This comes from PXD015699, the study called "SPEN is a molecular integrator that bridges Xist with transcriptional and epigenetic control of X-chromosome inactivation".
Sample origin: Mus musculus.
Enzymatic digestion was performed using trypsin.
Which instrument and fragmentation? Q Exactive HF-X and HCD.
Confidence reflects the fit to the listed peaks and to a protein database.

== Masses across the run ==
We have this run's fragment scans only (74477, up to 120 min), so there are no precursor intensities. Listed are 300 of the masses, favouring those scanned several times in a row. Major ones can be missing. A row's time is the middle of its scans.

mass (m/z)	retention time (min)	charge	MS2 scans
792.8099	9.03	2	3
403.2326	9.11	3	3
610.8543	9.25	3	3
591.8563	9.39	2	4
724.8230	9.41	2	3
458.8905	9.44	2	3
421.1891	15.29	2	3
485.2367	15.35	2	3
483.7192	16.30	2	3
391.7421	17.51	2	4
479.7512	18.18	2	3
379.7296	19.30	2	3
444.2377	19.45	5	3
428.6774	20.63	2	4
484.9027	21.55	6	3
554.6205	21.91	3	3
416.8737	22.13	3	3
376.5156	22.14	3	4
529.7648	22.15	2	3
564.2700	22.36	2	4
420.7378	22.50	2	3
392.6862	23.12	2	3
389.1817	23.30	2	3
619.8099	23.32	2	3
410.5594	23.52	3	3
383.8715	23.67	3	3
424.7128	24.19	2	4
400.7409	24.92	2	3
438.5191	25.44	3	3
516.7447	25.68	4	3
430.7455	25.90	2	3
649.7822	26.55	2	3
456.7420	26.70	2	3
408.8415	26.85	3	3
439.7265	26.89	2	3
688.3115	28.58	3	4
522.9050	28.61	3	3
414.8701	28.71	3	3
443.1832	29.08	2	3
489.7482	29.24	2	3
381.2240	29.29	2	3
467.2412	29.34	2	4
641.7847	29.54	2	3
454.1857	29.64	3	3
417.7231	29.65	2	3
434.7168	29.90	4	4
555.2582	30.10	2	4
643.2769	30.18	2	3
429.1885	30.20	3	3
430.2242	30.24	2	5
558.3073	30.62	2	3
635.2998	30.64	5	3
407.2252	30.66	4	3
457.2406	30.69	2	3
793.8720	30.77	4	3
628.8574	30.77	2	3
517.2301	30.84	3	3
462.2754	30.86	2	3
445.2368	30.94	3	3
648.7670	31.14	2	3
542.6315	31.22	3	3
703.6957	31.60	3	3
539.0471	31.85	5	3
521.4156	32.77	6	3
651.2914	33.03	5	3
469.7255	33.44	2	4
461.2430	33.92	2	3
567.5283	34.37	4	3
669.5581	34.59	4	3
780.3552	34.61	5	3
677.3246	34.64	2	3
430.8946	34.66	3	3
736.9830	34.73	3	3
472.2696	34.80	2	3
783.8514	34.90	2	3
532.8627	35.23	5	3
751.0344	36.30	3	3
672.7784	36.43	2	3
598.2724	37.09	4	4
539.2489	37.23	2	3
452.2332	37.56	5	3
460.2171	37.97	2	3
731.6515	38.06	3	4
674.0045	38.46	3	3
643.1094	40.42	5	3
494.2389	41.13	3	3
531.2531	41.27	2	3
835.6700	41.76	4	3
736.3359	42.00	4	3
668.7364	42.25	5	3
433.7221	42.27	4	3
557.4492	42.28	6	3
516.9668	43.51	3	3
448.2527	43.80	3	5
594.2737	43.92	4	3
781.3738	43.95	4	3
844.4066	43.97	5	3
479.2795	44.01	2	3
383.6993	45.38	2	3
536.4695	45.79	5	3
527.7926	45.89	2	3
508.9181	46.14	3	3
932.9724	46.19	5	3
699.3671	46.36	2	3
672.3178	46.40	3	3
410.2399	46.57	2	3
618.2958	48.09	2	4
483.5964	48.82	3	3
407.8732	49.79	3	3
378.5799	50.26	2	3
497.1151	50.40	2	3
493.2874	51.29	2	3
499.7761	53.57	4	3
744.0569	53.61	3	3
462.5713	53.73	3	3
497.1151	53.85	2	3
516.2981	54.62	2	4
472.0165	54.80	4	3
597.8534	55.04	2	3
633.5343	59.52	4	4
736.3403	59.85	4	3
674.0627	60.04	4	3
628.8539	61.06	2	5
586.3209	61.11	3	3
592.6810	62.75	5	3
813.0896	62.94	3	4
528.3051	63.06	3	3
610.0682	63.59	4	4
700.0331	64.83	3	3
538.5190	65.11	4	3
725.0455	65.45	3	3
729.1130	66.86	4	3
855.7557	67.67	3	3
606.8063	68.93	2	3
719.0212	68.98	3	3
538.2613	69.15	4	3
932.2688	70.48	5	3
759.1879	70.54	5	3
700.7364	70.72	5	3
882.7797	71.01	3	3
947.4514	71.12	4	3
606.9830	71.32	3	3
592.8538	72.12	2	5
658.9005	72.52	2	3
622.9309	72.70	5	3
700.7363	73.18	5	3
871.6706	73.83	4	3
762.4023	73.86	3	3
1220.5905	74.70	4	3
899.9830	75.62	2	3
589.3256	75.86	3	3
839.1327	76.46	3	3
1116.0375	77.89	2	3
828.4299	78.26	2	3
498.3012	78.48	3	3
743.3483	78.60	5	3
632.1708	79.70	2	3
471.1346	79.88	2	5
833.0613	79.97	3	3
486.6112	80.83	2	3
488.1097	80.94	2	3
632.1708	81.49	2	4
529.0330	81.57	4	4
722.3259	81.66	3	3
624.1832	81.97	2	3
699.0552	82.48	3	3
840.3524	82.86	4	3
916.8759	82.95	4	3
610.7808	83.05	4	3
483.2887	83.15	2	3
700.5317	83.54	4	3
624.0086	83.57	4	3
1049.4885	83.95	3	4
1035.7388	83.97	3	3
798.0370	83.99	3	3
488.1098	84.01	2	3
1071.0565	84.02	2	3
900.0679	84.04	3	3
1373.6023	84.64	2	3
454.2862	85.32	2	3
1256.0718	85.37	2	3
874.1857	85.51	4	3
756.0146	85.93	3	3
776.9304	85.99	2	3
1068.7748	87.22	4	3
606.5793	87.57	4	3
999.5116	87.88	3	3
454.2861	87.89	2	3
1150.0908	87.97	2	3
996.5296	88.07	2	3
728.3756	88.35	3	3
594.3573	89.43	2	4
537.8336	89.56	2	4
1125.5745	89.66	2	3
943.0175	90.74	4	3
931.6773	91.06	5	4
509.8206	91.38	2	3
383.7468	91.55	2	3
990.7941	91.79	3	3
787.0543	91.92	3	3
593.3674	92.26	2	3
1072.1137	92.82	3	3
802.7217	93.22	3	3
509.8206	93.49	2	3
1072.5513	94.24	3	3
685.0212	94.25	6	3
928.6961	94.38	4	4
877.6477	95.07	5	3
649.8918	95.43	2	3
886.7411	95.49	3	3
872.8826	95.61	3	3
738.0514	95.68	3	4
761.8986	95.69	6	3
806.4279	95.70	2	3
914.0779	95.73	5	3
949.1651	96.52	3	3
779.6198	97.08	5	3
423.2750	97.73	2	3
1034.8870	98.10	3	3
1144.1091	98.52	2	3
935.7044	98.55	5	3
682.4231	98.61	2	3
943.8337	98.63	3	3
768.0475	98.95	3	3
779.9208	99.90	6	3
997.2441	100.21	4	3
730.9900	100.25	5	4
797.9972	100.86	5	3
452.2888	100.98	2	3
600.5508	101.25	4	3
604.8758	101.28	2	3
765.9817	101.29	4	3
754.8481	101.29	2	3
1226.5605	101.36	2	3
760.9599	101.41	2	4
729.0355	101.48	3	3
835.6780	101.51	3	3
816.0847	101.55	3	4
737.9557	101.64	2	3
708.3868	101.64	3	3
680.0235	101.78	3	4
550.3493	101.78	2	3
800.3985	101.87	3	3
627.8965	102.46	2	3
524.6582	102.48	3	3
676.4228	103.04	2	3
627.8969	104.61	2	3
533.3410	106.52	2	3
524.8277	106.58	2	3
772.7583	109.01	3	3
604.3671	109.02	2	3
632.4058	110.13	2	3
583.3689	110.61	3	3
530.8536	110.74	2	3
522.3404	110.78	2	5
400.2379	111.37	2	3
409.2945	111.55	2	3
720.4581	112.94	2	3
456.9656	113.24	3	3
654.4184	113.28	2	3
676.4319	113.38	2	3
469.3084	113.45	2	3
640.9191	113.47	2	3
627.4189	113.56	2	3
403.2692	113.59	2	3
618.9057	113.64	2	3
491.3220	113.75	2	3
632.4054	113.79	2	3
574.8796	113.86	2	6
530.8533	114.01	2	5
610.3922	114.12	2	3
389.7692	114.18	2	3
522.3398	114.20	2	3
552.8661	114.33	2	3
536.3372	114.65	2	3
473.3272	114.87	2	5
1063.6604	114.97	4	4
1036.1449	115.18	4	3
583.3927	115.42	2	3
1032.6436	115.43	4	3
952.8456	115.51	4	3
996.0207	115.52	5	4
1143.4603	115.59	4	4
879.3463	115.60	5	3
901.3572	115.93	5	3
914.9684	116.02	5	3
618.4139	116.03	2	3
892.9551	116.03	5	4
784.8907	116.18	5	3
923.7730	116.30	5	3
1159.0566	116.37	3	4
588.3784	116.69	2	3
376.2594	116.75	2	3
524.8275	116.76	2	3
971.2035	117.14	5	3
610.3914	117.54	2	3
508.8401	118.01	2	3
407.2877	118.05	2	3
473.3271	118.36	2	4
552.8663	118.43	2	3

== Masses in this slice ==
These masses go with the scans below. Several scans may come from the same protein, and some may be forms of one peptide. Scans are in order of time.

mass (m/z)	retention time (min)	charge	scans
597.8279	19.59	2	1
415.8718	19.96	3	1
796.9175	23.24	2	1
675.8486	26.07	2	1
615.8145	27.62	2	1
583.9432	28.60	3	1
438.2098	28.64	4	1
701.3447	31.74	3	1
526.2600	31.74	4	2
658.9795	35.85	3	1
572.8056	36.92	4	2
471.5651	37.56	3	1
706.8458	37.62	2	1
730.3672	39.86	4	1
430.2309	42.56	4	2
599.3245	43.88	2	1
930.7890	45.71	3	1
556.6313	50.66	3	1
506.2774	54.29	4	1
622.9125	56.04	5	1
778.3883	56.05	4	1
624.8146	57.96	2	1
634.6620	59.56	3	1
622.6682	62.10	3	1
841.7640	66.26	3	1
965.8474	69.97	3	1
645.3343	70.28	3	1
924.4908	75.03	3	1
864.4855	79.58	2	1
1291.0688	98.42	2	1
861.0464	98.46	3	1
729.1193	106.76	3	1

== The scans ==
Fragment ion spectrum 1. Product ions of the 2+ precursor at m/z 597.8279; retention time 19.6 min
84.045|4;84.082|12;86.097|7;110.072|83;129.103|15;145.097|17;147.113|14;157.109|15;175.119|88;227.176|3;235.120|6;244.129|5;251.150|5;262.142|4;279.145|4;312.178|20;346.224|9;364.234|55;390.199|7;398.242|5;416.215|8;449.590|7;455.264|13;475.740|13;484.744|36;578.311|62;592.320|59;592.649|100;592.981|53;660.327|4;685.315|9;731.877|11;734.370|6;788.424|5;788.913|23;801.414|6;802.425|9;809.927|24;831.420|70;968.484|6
Top hit: LLHPSKEGADK
Confidence in the match: 0.99
Source protein: Transcription factor 20 (Tcf20, Q9EPQ8)
What each peak is: 147.11 y1 | 262.14 y2 | 390.20 y4 | 734.37 y7 | 831.42 y8 | 416.22 y8++ | 968.48 y9 | 484.74 y9++ | 227.18 b2 | 364.23 b3 | 129.10 y1-H2O | 244.13 y2-H2O | 475.74 y9-H2O++ | 346.22 b3-H2O | 84.05 immonium E-H2O | 84.08 immonium K-NH3 | 86.10 immonium L/I | 110.07 immonium H

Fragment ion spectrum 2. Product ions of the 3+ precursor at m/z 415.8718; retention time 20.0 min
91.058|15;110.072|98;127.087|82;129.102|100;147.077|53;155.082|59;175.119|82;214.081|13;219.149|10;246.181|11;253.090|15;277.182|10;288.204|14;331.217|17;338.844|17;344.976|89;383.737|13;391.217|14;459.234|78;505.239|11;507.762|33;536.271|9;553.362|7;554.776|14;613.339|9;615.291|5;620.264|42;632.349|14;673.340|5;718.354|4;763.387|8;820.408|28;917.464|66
Top hit: SSGPPGMSNQKR
Confidence in the match: 0.99
Source protein: Transcription factor 20 (Tcf20, Q9EPQ8)
What each peak is: 175.12 y1 | 632.35 y5 | 763.39 y6 | 820.41 y7 | 917.46 y8 | 459.23 y8++ | 507.76 y9++ | 338.84 y9+++ | 536.27 y10++ | 214.08 b3-H2O | 147.08 a2

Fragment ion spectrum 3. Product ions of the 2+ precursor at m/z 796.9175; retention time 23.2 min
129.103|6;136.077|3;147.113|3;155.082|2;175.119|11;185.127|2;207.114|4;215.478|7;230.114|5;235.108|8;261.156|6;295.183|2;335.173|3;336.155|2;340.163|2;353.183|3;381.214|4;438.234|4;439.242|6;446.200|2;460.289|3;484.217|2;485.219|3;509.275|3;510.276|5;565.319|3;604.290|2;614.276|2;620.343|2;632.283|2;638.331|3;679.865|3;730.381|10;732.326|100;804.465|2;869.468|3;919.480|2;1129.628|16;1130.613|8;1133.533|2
Top hit: YATQPLDKTDAKNK
Confidence in the match: 0.99
Source protein: Transcription factor 20 (Tcf20, Q9EPQ8)
What each peak is: 147.11 y1 | 261.16 y2 | 460.29 y4 | 804.47 y7 | 919.48 y8 | 1129.63 y10 | 565.32 y10++ | 679.87 y12++ | 235.11 b2 | 336.16 b3 | 1133.53 b10 | 129.10 y1-H2O | 620.34 y11-H2O++ | 446.20 b4-H2O | 207.11 a2 | 136.08 immonium Y

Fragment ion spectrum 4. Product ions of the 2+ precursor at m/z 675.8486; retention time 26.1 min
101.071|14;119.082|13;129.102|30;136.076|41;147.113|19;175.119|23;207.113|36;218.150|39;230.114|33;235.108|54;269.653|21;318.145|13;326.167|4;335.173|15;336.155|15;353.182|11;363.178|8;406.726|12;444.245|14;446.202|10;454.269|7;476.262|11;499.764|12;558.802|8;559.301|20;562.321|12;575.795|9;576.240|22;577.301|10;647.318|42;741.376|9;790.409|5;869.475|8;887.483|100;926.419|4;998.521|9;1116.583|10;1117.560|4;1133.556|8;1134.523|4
Relative to scan 3, the neutral mass is about 242.14 Da lighter. Shared peaks include scan 3's b2, b3, b10 and y1. Moved by the same mass, divided by the ion's charge: scan 3's y4 to 218.15 (y2 here), y7 to 562.32 (y5 here), y10 to 887.48 (y8 here), y10++ to 444.25 (y8++ here), y12++ to 558.80 (y10++ here).
Top hit: YATQPLDKTDAK
Confidence in the match: 0.99
Source protein: Transcription factor 20 (Tcf20, Q9EPQ8)
What each peak is: 147.11 y1 | 218.15 y2 | 562.32 y5 | 887.48 y8 | 444.25 y8++ | 1116.58 y10 | 558.80 y10++ | 235.11 b2 | 336.16 b3 | 1133.56 b10 | 129.10 y1-H2O | 869.48 y8-H2O | 998.52 y9-NH3 | 499.76 y9-NH3++ | 318.15 b3-H2O | 446.20 b4-H2O | 207.11 a2 | 230.11 internal TQ | 454.27 internal PLDK | 101.07 immonium Q | 136.08 immonium Y

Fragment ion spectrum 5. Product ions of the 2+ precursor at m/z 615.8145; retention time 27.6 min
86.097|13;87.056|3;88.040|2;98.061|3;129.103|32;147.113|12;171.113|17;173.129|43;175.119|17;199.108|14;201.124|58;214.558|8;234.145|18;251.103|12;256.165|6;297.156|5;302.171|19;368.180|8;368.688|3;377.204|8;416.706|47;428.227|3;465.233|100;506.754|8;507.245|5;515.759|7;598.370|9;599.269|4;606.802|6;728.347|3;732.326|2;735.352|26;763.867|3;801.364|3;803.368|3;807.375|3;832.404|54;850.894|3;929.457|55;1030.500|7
Top hit: SLTPPPSSTESK
Confidence in the match: 0.99
Source protein: Transcription factor 20 (Tcf20, Q9EPQ8)
What each peak is: 147.11 y1 | 234.15 y2 | 735.35 y7 | 368.18 y7++ | 832.40 y8 | 416.71 y8++ | 929.46 y9 | 465.23 y9++ | 1030.50 y10 | 515.76 y10++ | 201.12 b2 | 302.17 b3 | 129.10 y1-H2O | 506.75 y10-H2O++ | 507.25 y10-NH3++ | 173.13 a2 | 171.11 internal TP-CO | 199.11 internal TP | 599.27 internal PPSSTE | 86.10 immonium L/I

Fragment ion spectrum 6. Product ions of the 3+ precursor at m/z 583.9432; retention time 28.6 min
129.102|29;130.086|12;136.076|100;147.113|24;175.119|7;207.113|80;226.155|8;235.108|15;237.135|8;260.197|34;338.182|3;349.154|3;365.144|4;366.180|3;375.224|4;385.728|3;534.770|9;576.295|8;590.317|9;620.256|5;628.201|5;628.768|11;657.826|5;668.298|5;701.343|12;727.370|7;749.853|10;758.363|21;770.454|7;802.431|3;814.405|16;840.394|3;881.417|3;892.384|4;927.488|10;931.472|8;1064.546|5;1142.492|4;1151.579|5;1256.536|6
Top hit: AYNSYSHLSHSQDIK
Confidence in the match: 0.99
Source protein: Transcription factor 20 (Tcf20, Q9EPQ8)
What each peak is: 147.11 y1 | 260.20 y2 | 375.22 y3 | 590.32 y5 | 727.37 y6 | 814.41 y7 | 927.49 y8 | 1064.55 y9 | 1151.58 y10 | 576.30 y10++ | 657.83 y11++ | 701.34 y12++ | 758.36 y13++ | 235.11 b2 | 349.15 b3 | 129.10 y1-H2O | 130.09 y1-NH3 | 749.85 y13-NH3++ | 1142.49 b10-H2O | 207.11 a2 | 338.18 internal SHL | 365.14 internal YNS | 136.08 immonium Y

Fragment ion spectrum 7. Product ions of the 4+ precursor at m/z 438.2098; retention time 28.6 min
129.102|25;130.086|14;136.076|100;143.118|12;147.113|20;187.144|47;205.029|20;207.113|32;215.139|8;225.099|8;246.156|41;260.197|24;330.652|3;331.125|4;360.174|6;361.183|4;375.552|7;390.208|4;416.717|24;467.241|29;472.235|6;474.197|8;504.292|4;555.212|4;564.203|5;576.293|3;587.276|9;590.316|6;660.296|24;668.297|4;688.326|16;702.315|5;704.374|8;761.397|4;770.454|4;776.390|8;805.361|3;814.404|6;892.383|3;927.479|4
Same neutral mass as scan 6, at another charge and at about the same time. The peaks in common include scan 6's y1, y2, y5, y7 and y10++.
Top hit: AYNSYSHLSHSQDIK
Confidence in the match: 0.90
Source protein: Transcription factor 20 (Tcf20, Q9EPQ8)
What each peak is: 147.11 y1 | 260.20 y2 | 590.32 y5 | 814.40 y7 | 576.29 y10++ | 129.10 y1-H2O | 130.09 y1-NH3 | 207.11 a2 | 331.13 internal SQD | 136.08 immonium Y

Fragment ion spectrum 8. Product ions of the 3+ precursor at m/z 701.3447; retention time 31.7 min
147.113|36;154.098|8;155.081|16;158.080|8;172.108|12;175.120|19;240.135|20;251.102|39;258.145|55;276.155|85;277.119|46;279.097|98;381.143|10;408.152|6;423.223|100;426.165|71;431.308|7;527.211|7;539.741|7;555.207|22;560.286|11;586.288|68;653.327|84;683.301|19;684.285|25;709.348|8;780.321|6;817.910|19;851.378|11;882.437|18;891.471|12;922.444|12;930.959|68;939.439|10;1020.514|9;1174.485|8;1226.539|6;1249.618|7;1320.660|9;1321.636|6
Top hit: SGPPEGGTVATQEAEMEKRK
Confidence in the match: 0.99
Source protein: Transcription factor 20 (Tcf20, Q9EPQ8)
What each peak is: 147.11 y1 | 431.31 y3 | 891.47 y7 | 1020.51 y8 | 1249.62 y10 | 1320.66 y11 | 817.91 y15++ | 882.44 y16++ | 930.96 y17++ | 653.33 y18+++ | 683.30 b8 | 922.44 y17-NH3++

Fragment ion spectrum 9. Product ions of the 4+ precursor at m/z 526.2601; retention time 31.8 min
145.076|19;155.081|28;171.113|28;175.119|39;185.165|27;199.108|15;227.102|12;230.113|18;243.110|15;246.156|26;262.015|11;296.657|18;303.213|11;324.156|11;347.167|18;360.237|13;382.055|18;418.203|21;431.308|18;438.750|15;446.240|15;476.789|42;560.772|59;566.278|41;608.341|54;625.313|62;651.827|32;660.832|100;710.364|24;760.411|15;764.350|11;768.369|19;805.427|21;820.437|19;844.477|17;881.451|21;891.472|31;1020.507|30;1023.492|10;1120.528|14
The same neutral mass as scan 8, in a different charge state and at about the same time. Recurring here: that scan's y3, y7 and y8.
Top hit: SGPPEGGTVATQEAEMEKRK
Confidence in the match: 0.90
Source protein: Transcription factor 20 (Tcf20, Q9EPQ8)
What each peak is: 303.21 y2 | 431.31 y3 | 820.44 y6 | 891.47 y7 | 446.24 y7++ | 1020.51 y8 | 625.31 y10++ | 660.83 y11++ | 710.36 y12++ | 566.28 y9-NH3++ | 651.83 y11-H2O++ | 764.35 b9-H2O | 324.16 internal PPE

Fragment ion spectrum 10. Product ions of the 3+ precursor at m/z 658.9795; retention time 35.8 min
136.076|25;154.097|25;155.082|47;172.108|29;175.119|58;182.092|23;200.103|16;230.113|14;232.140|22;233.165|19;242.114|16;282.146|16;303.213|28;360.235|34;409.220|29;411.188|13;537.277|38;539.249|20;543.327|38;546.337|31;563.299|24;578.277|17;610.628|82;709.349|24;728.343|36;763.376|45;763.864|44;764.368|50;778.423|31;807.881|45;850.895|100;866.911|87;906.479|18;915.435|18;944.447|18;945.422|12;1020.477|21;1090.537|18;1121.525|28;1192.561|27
Top hit: SGPPEGGTVATQEAEMEKR isolated at M+1
Confidence in the match: 0.99
Source protein: Transcription factor 20 (Tcf20, Q9EPQ8)
What each peak is: 175.12 y1 | 303.21 y2 | 563.30 y4 | 763.38 y6 | 1020.48 y8 | 1121.53 y9 | 1192.56 y10 | 866.91 y16++ | 578.28 y16+++ | 915.44 y17++ | 610.63 y17+++ | 242.11 b3 | 539.25 internal PPEGGT

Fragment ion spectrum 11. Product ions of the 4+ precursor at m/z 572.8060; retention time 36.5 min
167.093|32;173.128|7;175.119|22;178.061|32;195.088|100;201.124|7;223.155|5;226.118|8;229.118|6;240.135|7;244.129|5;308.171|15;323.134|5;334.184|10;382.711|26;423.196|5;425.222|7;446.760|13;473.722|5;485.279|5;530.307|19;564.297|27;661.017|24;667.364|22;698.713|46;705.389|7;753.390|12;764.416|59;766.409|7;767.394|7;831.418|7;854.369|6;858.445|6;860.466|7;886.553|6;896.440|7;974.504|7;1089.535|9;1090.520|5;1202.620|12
Top hit: GHIDALRYQINDKPHNQIR
Confidence in the match: 0.90
Source protein: Large ribosomal subunit protein mL65 (Mrps30, Q9D0G0)
What each peak is: 175.12 y1 | 530.31 y4 | 667.36 y5 | 334.18 y5++ | 764.42 y6 | 382.71 y6++ | 446.76 y7++ | 661.02 y16+++ | 698.71 y17+++ | 195.09 b2 | 308.17 b3 | 423.20 b4 | 167.09 a2 | 201.12 internal ID-CO | 229.12 internal ID | 244.13 internal DK

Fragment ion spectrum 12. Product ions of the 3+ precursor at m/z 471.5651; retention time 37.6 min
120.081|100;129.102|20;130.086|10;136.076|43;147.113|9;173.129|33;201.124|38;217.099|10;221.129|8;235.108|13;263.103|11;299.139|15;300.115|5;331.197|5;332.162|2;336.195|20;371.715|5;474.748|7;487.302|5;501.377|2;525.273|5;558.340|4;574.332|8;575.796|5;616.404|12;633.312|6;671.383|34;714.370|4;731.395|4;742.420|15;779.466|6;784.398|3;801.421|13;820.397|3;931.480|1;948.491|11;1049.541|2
Top hit: FDTTFENARPSK
Confidence in the match: 0.99
Source protein: NAD-dependent protein deacylase sirtuin-6 (Sirt6, P59941)
What each peak is: 147.11 y1 | 331.20 y3 | 487.30 y4 | 558.34 y5 | 801.42 y7 | 948.49 y8 | 474.75 y8++ | 1049.54 y9 | 525.27 y9++ | 575.80 y10++ | 633.31 y11++ | 263.10 b2 | 129.10 y1-H2O | 130.09 y1-NH3 | 784.40 y7-NH3 | 235.11 a2 | 120.08 immonium F

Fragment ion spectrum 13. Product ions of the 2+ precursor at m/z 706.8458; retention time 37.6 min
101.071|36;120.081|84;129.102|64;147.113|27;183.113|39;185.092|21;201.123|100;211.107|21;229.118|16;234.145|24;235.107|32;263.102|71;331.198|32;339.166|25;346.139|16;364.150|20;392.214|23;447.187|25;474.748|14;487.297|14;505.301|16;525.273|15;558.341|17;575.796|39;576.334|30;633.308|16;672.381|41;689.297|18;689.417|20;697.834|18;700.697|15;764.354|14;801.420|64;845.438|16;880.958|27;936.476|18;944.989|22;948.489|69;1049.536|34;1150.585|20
Same neutral mass as scan 12, at another charge and at about the same time. The peaks in common include that scan's y5, y7, y8, y8++, y9, y9++, y10++ and y11++.
Top hit: FDTTFENARPSK
Confidence in the match: 0.99
Source protein: NAD-dependent protein deacylase sirtuin-6 (Sirt6, P59941)
What each peak is: 147.11 y1 | 234.15 y2 | 331.20 y3 | 487.30 y4 | 558.34 y5 | 672.38 y6 | 801.42 y7 | 948.49 y8 | 474.75 y8++ | 1049.54 y9 | 525.27 y9++ | 1150.59 y10 | 575.80 y10++ | 633.31 y11++ | 263.10 b2 | 364.15 b3 | 129.10 y1-H2O | 346.14 b3-H2O | 447.19 b4-H2O | 235.11 a2 | 697.83 precursor-H2O++ | 185.09 internal PS | 120.08 immonium F

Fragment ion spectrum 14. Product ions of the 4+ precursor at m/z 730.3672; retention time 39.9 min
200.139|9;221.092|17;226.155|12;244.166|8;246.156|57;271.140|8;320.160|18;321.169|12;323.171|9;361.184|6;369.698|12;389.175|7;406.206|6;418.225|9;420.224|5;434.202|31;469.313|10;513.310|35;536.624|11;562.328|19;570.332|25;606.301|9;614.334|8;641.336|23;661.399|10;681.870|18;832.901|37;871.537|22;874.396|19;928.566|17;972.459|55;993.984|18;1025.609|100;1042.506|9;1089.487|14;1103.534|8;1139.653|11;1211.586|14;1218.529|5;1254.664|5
Top hit: KQQQQPPPPPQPPQMPEGSADGEPKPK
Confidence in the match: 0.90
Source protein: Transcription factor 20 (Tcf20, Q9EPQ8)
What each peak is: 244.17 y2 | 469.31 y4 | 1211.59 y12 | 606.30 y12++ | 832.90 y16++ | 993.98 y19++ | 1042.51 y20++ | 641.34 b5 | 321.17 b5++ | 369.70 b6++ | 418.23 b7++ | 1254.66 b11 | 226.16 y2-H2O | 361.18 b6-NH3++ | 323.17 internal QPP | 420.22 internal QPPP | 614.33 internal PPPPPQ

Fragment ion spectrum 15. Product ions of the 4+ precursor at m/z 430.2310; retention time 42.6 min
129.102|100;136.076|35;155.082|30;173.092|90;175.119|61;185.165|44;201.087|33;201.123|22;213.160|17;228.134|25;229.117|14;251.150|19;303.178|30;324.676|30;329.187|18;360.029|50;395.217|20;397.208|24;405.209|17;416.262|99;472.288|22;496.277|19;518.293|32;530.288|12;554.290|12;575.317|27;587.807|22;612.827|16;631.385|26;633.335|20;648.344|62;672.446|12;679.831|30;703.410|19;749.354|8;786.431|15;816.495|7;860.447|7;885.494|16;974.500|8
Top hit: AEPPVHLNGAVHVSYK
Confidence in the match: 0.90
Source protein: NAD-dependent protein deacylase sirtuin-6 (Sirt6, P59941)
What each peak is: 397.21 y3 | 496.28 y4 | 633.34 y5 | 860.45 y8 | 974.50 y9 | 612.83 y11++ | 201.09 b2 | 129.10 y1-H2O | 173.09 a2 | 228.13 internal GAV | 136.08 immonium Y

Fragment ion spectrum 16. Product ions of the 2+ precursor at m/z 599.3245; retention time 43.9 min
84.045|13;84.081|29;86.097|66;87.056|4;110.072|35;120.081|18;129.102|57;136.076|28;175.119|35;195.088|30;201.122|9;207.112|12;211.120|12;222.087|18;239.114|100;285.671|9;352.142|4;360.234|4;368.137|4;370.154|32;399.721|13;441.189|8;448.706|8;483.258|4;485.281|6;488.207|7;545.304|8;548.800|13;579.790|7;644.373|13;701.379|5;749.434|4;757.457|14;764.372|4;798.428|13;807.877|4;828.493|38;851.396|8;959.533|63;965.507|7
Top hit: THMALVQLER
Confidence in the match: 0.99
Source protein: NAD-dependent protein deacylase sirtuin-6 (Sirt6, P59941)
What each peak is: 175.12 y1 | 545.30 y4 | 644.37 y5 | 757.46 y6 | 828.49 y7 | 959.53 y8 | 548.80 y9++ | 239.11 b2 | 370.15 b3 | 441.19 b4 | 352.14 b3-H2O | 764.37 b7-NH3 | 211.12 a2 | 84.05 immonium E-H2O | 86.10 immonium L/I | 110.07 immonium H

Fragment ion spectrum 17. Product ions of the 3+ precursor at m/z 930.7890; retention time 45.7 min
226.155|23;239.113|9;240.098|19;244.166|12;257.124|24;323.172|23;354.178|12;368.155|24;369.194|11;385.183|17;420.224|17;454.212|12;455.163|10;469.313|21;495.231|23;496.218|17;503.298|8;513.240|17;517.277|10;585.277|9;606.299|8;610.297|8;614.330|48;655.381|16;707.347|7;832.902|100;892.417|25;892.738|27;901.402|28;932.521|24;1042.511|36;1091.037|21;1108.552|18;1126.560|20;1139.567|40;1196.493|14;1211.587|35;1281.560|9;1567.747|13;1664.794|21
Compared with scan 14, this peptide measures about 128.09 Da lighter. Shared peaks include that scan's y2, y4, y12, y12++, y16++ and y20++. Shifted by that mass: scan 14's b5 to 513.24 (b4 here), b11 to 1126.56 (b10 here).
Top hit: QQQQPPPPPQPPQMPEGSADGEPKPK
Confidence in the match: 0.90
Source protein: Transcription factor 20 (Tcf20, Q9EPQ8)
What each peak is: 244.17 y2 | 469.31 y4 | 655.38 y6 | 1211.59 y12 | 606.30 y12++ | 1567.75 y15 | 1664.79 y16 | 832.90 y16++ | 1042.51 y20++ | 1091.04 y21++ | 1139.57 y22++ | 257.12 b2 | 385.18 b3 | 513.24 b4 | 610.30 b5 | 707.35 b6 | 1126.56 b10 | 226.16 y2-H2O | 239.11 b2-H2O | 240.10 b2-NH3 | 368.16 b3-NH3 | 495.23 b4-H2O | 496.22 b4-NH3 | 1108.55 b10-H2O | 323.17 internal QPP | 354.18 internal QQP | 420.22 internal QPPP | 454.21 internal PPQM | 517.28 internal PPPPQ | 614.33 internal PPPPPQ

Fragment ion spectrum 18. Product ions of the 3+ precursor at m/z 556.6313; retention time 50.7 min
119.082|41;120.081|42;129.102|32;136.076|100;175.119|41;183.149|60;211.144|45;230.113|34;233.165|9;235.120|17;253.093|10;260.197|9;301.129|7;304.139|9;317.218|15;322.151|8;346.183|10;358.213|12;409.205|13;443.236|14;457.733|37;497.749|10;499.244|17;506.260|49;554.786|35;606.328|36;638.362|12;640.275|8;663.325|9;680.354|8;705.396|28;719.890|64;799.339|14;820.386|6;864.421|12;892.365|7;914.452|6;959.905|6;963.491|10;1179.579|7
Top hit: TQYVRDTVVGTMGLK
Confidence in the match: 0.99
Source protein: NAD-dependent protein deacylase sirtuin-6 (Sirt6, P59941)
What each peak is: 260.20 y2 | 317.22 y3 | 606.33 y6 | 705.40 y7 | 638.36 y12++ | 719.89 y13++ | 230.11 b2 | 864.42 b7 | 963.49 b8 | 129.10 y1-H2O | 136.08 immonium Y

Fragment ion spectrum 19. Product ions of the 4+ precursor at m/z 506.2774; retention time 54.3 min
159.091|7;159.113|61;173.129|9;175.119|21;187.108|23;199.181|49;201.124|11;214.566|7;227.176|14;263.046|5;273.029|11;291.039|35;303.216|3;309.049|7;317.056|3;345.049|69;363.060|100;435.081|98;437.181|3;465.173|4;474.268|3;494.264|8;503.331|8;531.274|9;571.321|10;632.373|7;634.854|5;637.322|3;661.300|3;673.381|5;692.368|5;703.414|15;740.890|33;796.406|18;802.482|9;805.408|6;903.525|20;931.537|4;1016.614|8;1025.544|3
Top hit: LLSVEPDDHLTVAESLKR
Confidence in the match: 0.99
Source protein: RCC1 and BTB domain-containing protein 2 (Rcbtb2, Q99LJ7)
What each peak is: 175.12 y1 | 303.22 y2 | 503.33 y4 | 632.37 y5 | 703.41 y6 | 802.48 y7 | 903.53 y8 | 1016.61 y9 | 634.85 y11++ | 692.37 y12++ | 740.89 y13++ | 494.26 y13+++ | 805.41 y14++ | 227.18 b2 | 796.41 y14-H2O++ | 199.18 a2 | 465.17 internal PDDH

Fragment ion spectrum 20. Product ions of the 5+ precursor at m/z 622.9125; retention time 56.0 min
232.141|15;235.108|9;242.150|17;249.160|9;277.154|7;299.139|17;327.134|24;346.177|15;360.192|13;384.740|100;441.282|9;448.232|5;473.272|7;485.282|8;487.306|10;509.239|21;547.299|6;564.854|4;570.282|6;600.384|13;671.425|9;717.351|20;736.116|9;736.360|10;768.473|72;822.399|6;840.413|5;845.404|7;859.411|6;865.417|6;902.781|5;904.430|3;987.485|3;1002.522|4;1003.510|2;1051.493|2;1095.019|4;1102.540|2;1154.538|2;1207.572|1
Top hit: GIAYIEFKSEADAEKNLEEKQGAEIDGR
Confidence in the match: 0.90
Source protein: Nucleolin (Ncl, P09405)
What each peak is: 232.14 y2 | 717.35 y7 | 845.40 y8 | 1102.54 y10 | 1051.49 y19++ | 1095.02 y20++ | 902.78 y24+++ | 242.15 b3

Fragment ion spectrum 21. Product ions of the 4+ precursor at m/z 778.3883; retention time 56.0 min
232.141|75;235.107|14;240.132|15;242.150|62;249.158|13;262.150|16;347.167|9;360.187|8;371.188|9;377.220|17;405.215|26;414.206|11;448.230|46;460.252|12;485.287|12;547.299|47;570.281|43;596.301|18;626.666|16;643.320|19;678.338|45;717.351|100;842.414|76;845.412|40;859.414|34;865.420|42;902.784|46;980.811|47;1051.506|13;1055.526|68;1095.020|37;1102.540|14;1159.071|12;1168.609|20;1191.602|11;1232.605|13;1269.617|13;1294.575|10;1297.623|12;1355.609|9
The same neutral mass as scan 20, in a different charge state and at about the same time. Shared peaks include scan 20's b3, y2, y7, y8, y10, y19++, y20++ and y24+++.
Top hit: GIAYIEFKSEADAEKNLEEKQGAEIDGR
Confidence in the match: 0.99
Source protein: Nucleolin (Ncl, P09405)
What each peak is: 232.14 y2 | 347.17 y3 | 460.25 y4 | 717.35 y7 | 845.41 y8 | 1102.54 y10 | 596.30 y16+++ | 1051.51 y19++ | 1095.02 y20++ | 1159.07 y21++ | 1232.61 y22++ | 902.78 y24+++ | 980.81 y26+++ | 242.15 b3 | 405.22 b4 | 414.21 y8-H2O++ | 1191.60 b11-H2O | 377.22 a4 | 235.11 internal AY

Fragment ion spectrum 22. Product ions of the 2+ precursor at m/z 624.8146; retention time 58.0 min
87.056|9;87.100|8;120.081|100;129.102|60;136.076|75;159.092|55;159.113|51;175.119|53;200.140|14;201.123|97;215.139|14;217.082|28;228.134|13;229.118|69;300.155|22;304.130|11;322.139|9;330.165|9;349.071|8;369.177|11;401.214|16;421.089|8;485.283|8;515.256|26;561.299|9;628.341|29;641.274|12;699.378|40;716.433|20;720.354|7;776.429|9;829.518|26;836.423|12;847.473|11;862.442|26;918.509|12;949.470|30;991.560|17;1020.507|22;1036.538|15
Top hit: DLASYAINPER
Confidence in the match: 0.99
Source protein: BEN domain-containing protein 3 (Bend3, Q6PAL0)
What each peak is: 175.12 y1 | 401.21 y3 | 515.26 y4 | 628.34 y5 | 699.38 y6 | 862.44 y7 | 949.47 y8 | 1020.51 y9 | 229.12 b2 | 300.16 b3 | 369.18 b4-H2O | 201.12 a2 | 200.14 internal IN-CO | 228.13 internal IN | 304.13 internal ASY-H2O | 322.14 internal ASY | 87.06 immonium N | 136.08 immonium Y

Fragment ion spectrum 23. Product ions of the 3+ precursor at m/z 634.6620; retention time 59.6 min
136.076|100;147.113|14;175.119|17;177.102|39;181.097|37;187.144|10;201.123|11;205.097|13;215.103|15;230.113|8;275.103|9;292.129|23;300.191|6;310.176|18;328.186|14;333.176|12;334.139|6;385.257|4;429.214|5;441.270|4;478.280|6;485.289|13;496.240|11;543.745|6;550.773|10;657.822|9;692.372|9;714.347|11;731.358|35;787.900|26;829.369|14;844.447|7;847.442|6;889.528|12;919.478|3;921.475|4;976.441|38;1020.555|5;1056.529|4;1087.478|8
Top hit: [+42.0106]-ATLIFVDKDNEEPGRR
Confidence in the match: 0.99
Source protein: Securin (Pttg1, Q9CQJ7)
What each peak is: 175.12 y1 | 485.29 y4 | 429.21 y7++ | 550.77 y9++ | 657.82 y11++ | 731.36 y12++ | 787.90 y13++ | 844.45 y14++ | 215.10 b2 | 328.19 b3 | 441.27 b4 | 310.18 b3-H2O | 300.19 a3
Probable second peptide in the scan: YQFDAFYGEK (2+, m/z 634.28): 147.11 y1 | 292.13 b2 | 333.18 y3 | 496.24 y4 | 714.35 y6 | 829.37 y7 | 976.44 y8

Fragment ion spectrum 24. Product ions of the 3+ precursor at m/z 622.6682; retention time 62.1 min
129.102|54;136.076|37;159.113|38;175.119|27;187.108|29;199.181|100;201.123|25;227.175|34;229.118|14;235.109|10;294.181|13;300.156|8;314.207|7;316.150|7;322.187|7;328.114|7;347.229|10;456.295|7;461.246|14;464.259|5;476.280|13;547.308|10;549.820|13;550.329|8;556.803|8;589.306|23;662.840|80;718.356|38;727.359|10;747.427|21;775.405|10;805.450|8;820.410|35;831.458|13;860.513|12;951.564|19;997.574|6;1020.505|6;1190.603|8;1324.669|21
Relative to scan 19, the neutral mass is about 156.10 Da lighter. Recurring here: that scan's b2. Moved by the same mass: that scan's y4 to 347.23 (y3 here), y5 to 476.28 (y4 here), y6 to 547.31 (y5 here), y8 to 747.43 (y7 here), y9 to 860.51 (y8 here).
Top hit: LLSVEPDDHLTVAESLK
Confidence in the match: 0.99
Source protein: RCC1 and BTB domain-containing protein 2 (Rcbtb2, Q99LJ7)
What each peak is: 347.23 y3 | 476.28 y4 | 547.31 y5 | 747.43 y7 | 860.51 y8 | 997.57 y9 | 556.80 y10++ | 1324.67 y12 | 662.84 y12++ | 727.36 y13++ | 820.41 y15++ | 227.18 b2 | 314.21 b3 | 129.10 y1-H2O | 718.36 y13-H2O++ | 199.18 a2 | 159.11 internal SV-CO | 187.11 internal SV | 201.12 internal LS | 229.12 internal VE | 300.16 internal VAE | 316.15 internal SVE | 328.11 internal PDD

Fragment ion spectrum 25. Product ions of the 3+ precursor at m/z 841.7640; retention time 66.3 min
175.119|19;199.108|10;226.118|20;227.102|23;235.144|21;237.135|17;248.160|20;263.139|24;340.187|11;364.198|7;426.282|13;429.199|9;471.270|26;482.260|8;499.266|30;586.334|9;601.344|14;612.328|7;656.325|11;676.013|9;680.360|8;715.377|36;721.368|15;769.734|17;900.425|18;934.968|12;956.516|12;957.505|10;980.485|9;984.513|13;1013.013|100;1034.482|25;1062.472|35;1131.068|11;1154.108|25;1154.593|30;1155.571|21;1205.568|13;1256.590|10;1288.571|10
Top hit: YVVHPQISALNADRWYQSFTK
Confidence in the match: 0.90
Source protein: Large ribosomal subunit protein mL65 (Mrps30, Q9D0G0)
What each peak is: 248.16 y2 | 482.26 y4 | 1013.01 y17++ | 721.37 y18+++ | 1131.07 y19++ | 263.14 b2 | 499.27 b4 | 235.14 a2 | 471.27 a4

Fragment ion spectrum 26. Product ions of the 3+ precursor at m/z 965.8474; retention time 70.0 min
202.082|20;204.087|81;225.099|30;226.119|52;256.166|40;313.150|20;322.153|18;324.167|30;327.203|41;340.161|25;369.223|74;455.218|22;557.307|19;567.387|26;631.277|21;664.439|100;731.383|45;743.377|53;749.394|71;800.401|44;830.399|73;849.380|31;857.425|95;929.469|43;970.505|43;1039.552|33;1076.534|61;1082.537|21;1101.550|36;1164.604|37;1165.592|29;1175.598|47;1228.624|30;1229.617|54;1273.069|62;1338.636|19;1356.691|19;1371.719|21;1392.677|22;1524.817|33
Top hit: AALALQSYPRPSTPAPVVFVSADQGGPAK
Confidence in the match: 0.90
Source protein: F-box only protein 46 (Fbxo46, Q8BG80)
What each peak is: 557.31 y6 | 743.38 y8 | 830.40 y9 | 929.47 y10 | 1076.53 y11 | 1175.60 y12 | 1371.72 y14 | 1039.55 y21++ | 1164.60 y23++ | 1228.62 y24++ | 256.17 b3 | 327.20 b4 | 1524.82 b15 | 226.12 internal GPA | 340.16 internal QGGP

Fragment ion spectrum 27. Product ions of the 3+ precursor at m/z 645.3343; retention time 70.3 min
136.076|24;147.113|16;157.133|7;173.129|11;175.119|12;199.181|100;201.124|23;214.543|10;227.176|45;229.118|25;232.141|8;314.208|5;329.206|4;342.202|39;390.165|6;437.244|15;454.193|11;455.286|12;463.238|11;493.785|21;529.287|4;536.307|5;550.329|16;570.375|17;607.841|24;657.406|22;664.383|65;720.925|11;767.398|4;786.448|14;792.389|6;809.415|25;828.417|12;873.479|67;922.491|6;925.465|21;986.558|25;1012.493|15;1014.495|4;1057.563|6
Top hit: KNPPSGDLLSPYELFEK
Confidence in the match: 0.90
Source protein: BEN domain-containing protein 3 (Bend3, Q6PAL0)
What each peak is: 147.11 y1 | 536.31 y4 | 828.42 y6 | 925.47 y7 | 463.24 y7++ | 1012.49 y8 | 437.24 b4 | 809.42 b8 | 922.49 b9 | 792.39 b8-NH3 | 314.21 internal LLS | 342.20 internal DLL | 390.17 internal PYE | 454.19 internal PPSGD | 136.08 immonium Y

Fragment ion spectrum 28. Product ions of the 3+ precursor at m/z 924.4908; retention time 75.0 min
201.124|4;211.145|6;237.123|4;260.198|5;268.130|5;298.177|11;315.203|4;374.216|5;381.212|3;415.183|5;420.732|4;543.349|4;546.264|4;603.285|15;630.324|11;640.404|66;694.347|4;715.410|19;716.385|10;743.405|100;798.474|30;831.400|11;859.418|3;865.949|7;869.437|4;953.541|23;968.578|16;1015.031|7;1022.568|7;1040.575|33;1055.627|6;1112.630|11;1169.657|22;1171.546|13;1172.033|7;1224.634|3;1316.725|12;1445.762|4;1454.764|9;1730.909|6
Top hit: unassigned

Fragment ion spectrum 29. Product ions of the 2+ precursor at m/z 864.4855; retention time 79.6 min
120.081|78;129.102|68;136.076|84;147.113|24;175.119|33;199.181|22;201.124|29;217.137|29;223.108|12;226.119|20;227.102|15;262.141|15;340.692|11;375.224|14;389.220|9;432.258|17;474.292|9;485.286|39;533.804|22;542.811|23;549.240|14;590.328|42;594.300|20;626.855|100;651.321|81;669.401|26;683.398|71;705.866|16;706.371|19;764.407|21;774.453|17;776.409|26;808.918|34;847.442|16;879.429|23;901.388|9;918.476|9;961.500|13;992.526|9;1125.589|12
Top hit: unidentified

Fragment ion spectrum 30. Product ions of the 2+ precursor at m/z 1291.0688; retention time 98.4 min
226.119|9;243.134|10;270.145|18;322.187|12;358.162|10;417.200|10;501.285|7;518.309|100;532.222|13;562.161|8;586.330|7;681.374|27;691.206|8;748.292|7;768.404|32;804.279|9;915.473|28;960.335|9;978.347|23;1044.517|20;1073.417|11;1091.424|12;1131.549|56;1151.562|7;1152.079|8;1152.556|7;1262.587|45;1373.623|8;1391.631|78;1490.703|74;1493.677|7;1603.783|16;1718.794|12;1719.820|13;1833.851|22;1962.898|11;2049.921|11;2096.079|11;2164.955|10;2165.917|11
Top hit: SSLEDSEDDIVEMSEFSYPVFR
Confidence in the match: 0.99
Source protein: RCC1 and BTB domain-containing protein 2 (Rcbtb2, Q99LJ7)
What each peak is: 322.19 y2 | 518.31 y4 | 681.37 y5 | 768.40 y6 | 915.47 y7 | 1044.52 y8 | 1131.55 y9 | 1262.59 y10 | 1391.63 y11 | 1490.70 y12 | 1603.78 y13 | 1718.79 y14 | 1833.85 y15 | 1962.90 y16 | 2049.92 y17 | 2164.96 y18 | 417.20 b4 | 532.22 b5 | 748.29 b7 | 978.35 b9 | 1091.42 b10 | 501.29 y4-NH3 | 1373.62 y11-H2O | 270.15 b3-H2O | 960.34 b9-H2O | 1073.42 b10-H2O | 243.13 internal LE | 358.16 internal LED

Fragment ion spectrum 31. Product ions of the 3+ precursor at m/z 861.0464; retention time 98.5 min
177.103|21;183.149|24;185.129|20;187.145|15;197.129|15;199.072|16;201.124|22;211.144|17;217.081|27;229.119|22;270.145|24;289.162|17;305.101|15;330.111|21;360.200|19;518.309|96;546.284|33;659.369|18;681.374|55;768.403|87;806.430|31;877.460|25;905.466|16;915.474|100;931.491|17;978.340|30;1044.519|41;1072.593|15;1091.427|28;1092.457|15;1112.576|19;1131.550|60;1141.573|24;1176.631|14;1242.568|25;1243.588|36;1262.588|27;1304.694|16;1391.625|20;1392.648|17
Same neutral mass as scan 30, in a different charge state and at about the same time. The peaks in common include that scan's y4, y5, y6, y7, y8, y9, y10 and y11.
Top hit: SSLEDSEDDIVEMSEFSYPVFR
Confidence in the match: 0.90
Source protein: RCC1 and BTB domain-containing protein 2 (Rcbtb2, Q99LJ7)
What each peak is: 518.31 y4 | 681.37 y5 | 768.40 y6 | 915.47 y7 | 1044.52 y8 | 1131.55 y9 | 1262.59 y10 | 1391.63 y11 | 1091.43 b10 | 270.15 b3-H2O | 197.13 internal PV | 199.07 internal SE-H2O | 201.12 internal SL | 217.08 internal SE | 229.12 internal DI

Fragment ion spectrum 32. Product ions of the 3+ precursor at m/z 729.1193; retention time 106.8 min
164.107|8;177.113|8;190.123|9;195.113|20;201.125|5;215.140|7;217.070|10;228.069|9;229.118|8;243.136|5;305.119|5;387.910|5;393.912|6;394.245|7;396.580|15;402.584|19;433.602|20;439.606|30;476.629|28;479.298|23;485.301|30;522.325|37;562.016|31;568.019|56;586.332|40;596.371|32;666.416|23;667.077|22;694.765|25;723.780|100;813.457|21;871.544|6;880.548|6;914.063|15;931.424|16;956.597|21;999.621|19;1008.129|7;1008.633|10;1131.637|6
Top hit: unassigned

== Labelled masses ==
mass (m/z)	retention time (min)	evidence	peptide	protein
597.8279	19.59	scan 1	LLHPSKEGADK	Tcf20
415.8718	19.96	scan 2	SSGPPGMSNQKR	Tcf20
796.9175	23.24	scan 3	YATQPLDKTDAKNK	Tcf20
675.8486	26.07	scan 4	YATQPLDKTDAK	Tcf20
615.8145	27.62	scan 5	SLTPPPSSTESK	Tcf20
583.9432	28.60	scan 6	AYNSYSHLSHSQDIK	Tcf20
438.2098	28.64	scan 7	AYNSYSHLSHSQDIK	Tcf20
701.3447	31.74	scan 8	SGPPEGGTVATQEAEMEKRK	Tcf20
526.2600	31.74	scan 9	SGPPEGGTVATQEAEMEKRK	Tcf20
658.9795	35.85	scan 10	SGPPEGGTVATQEAEMEKR isolated at M+1	Tcf20
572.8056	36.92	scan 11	GHIDALRYQINDKPHNQIR	Mrps30
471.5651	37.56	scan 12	FDTTFENARPSK	Sirt6
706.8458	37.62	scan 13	FDTTFENARPSK	Sirt6
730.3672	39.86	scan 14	KQQQQPPPPPQPPQMPEGSADGEPKPK	Tcf20
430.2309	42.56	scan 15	AEPPVHLNGAVHVSYK	Sirt6
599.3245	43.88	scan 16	THMALVQLER	Sirt6
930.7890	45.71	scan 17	QQQQPPPPPQPPQMPEGSADGEPKPK	Tcf20
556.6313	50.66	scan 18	TQYVRDTVVGTMGLK	Sirt6
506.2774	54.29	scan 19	LLSVEPDDHLTVAESLKR	Rcbtb2
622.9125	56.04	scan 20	GIAYIEFKSEADAEKNLEEKQGAEIDGR	Ncl
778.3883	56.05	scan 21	GIAYIEFKSEADAEKNLEEKQGAEIDGR	Ncl
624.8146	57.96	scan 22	DLASYAINPER	Bend3
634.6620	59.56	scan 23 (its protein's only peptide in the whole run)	[+42.0106]-ATLIFVDKDNEEPGRR	Pttg1 (rests on one peptide)
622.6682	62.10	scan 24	LLSVEPDDHLTVAESLK	Rcbtb2
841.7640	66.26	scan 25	YVVHPQISALNADRWYQSFTK	Mrps30
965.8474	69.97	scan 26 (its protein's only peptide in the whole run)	AALALQSYPRPSTPAPVVFVSADQGGPAK	Fbxo46 (rests on one peptide)
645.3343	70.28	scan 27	KNPPSGDLLSPYELFEK	Bend3
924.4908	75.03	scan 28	unassigned	-
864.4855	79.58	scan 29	unassigned	-
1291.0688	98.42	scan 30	SSLEDSEDDIVEMSEFSYPVFR	Rcbtb2
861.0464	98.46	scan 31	SSLEDSEDDIVEMSEFSYPVFR	Rcbtb2
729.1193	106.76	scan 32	unassigned	-

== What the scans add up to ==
- Scans 1, 2, 3, 4, 5, 6, 7, 8, 9, 10, 14 and 17: 10 peptides of Transcription factor 20 (Tcf20, Q9EPQ8). These scans cover residues 1228-1239, 1312-1337, 1418-1437, 1580-1606, 1644-1657 and 1697-1708 of its 1987 residues.
- Scans 11 and 25: 2 peptides of Large ribosomal subunit protein mL65 (Mrps30, Q9D0G0). These scans cover residues 91-111 and 218-236 of its 442 residues.
- Scans 12, 13, 15, 16 and 18: 4 peptides of NAD-dependent protein deacylase sirtuin-6 (Sirt6, P59941). These scans cover residues 82-103, 146-160 and 297-312 of its 334 residues.
- Scans 19, 24, 30 and 31: 3 peptides of RCC1 and BTB domain-containing protein 2 (Rcbtb2, Q99LJ7). These scans cover residues 369-386 and 421-442 of its 551 residues.
- Scans 22 and 27: 2 peptides of BEN domain-containing protein 3 (Bend3, Q6PAL0). These scans cover residues 140-156 and 666-676 of its 825 residues.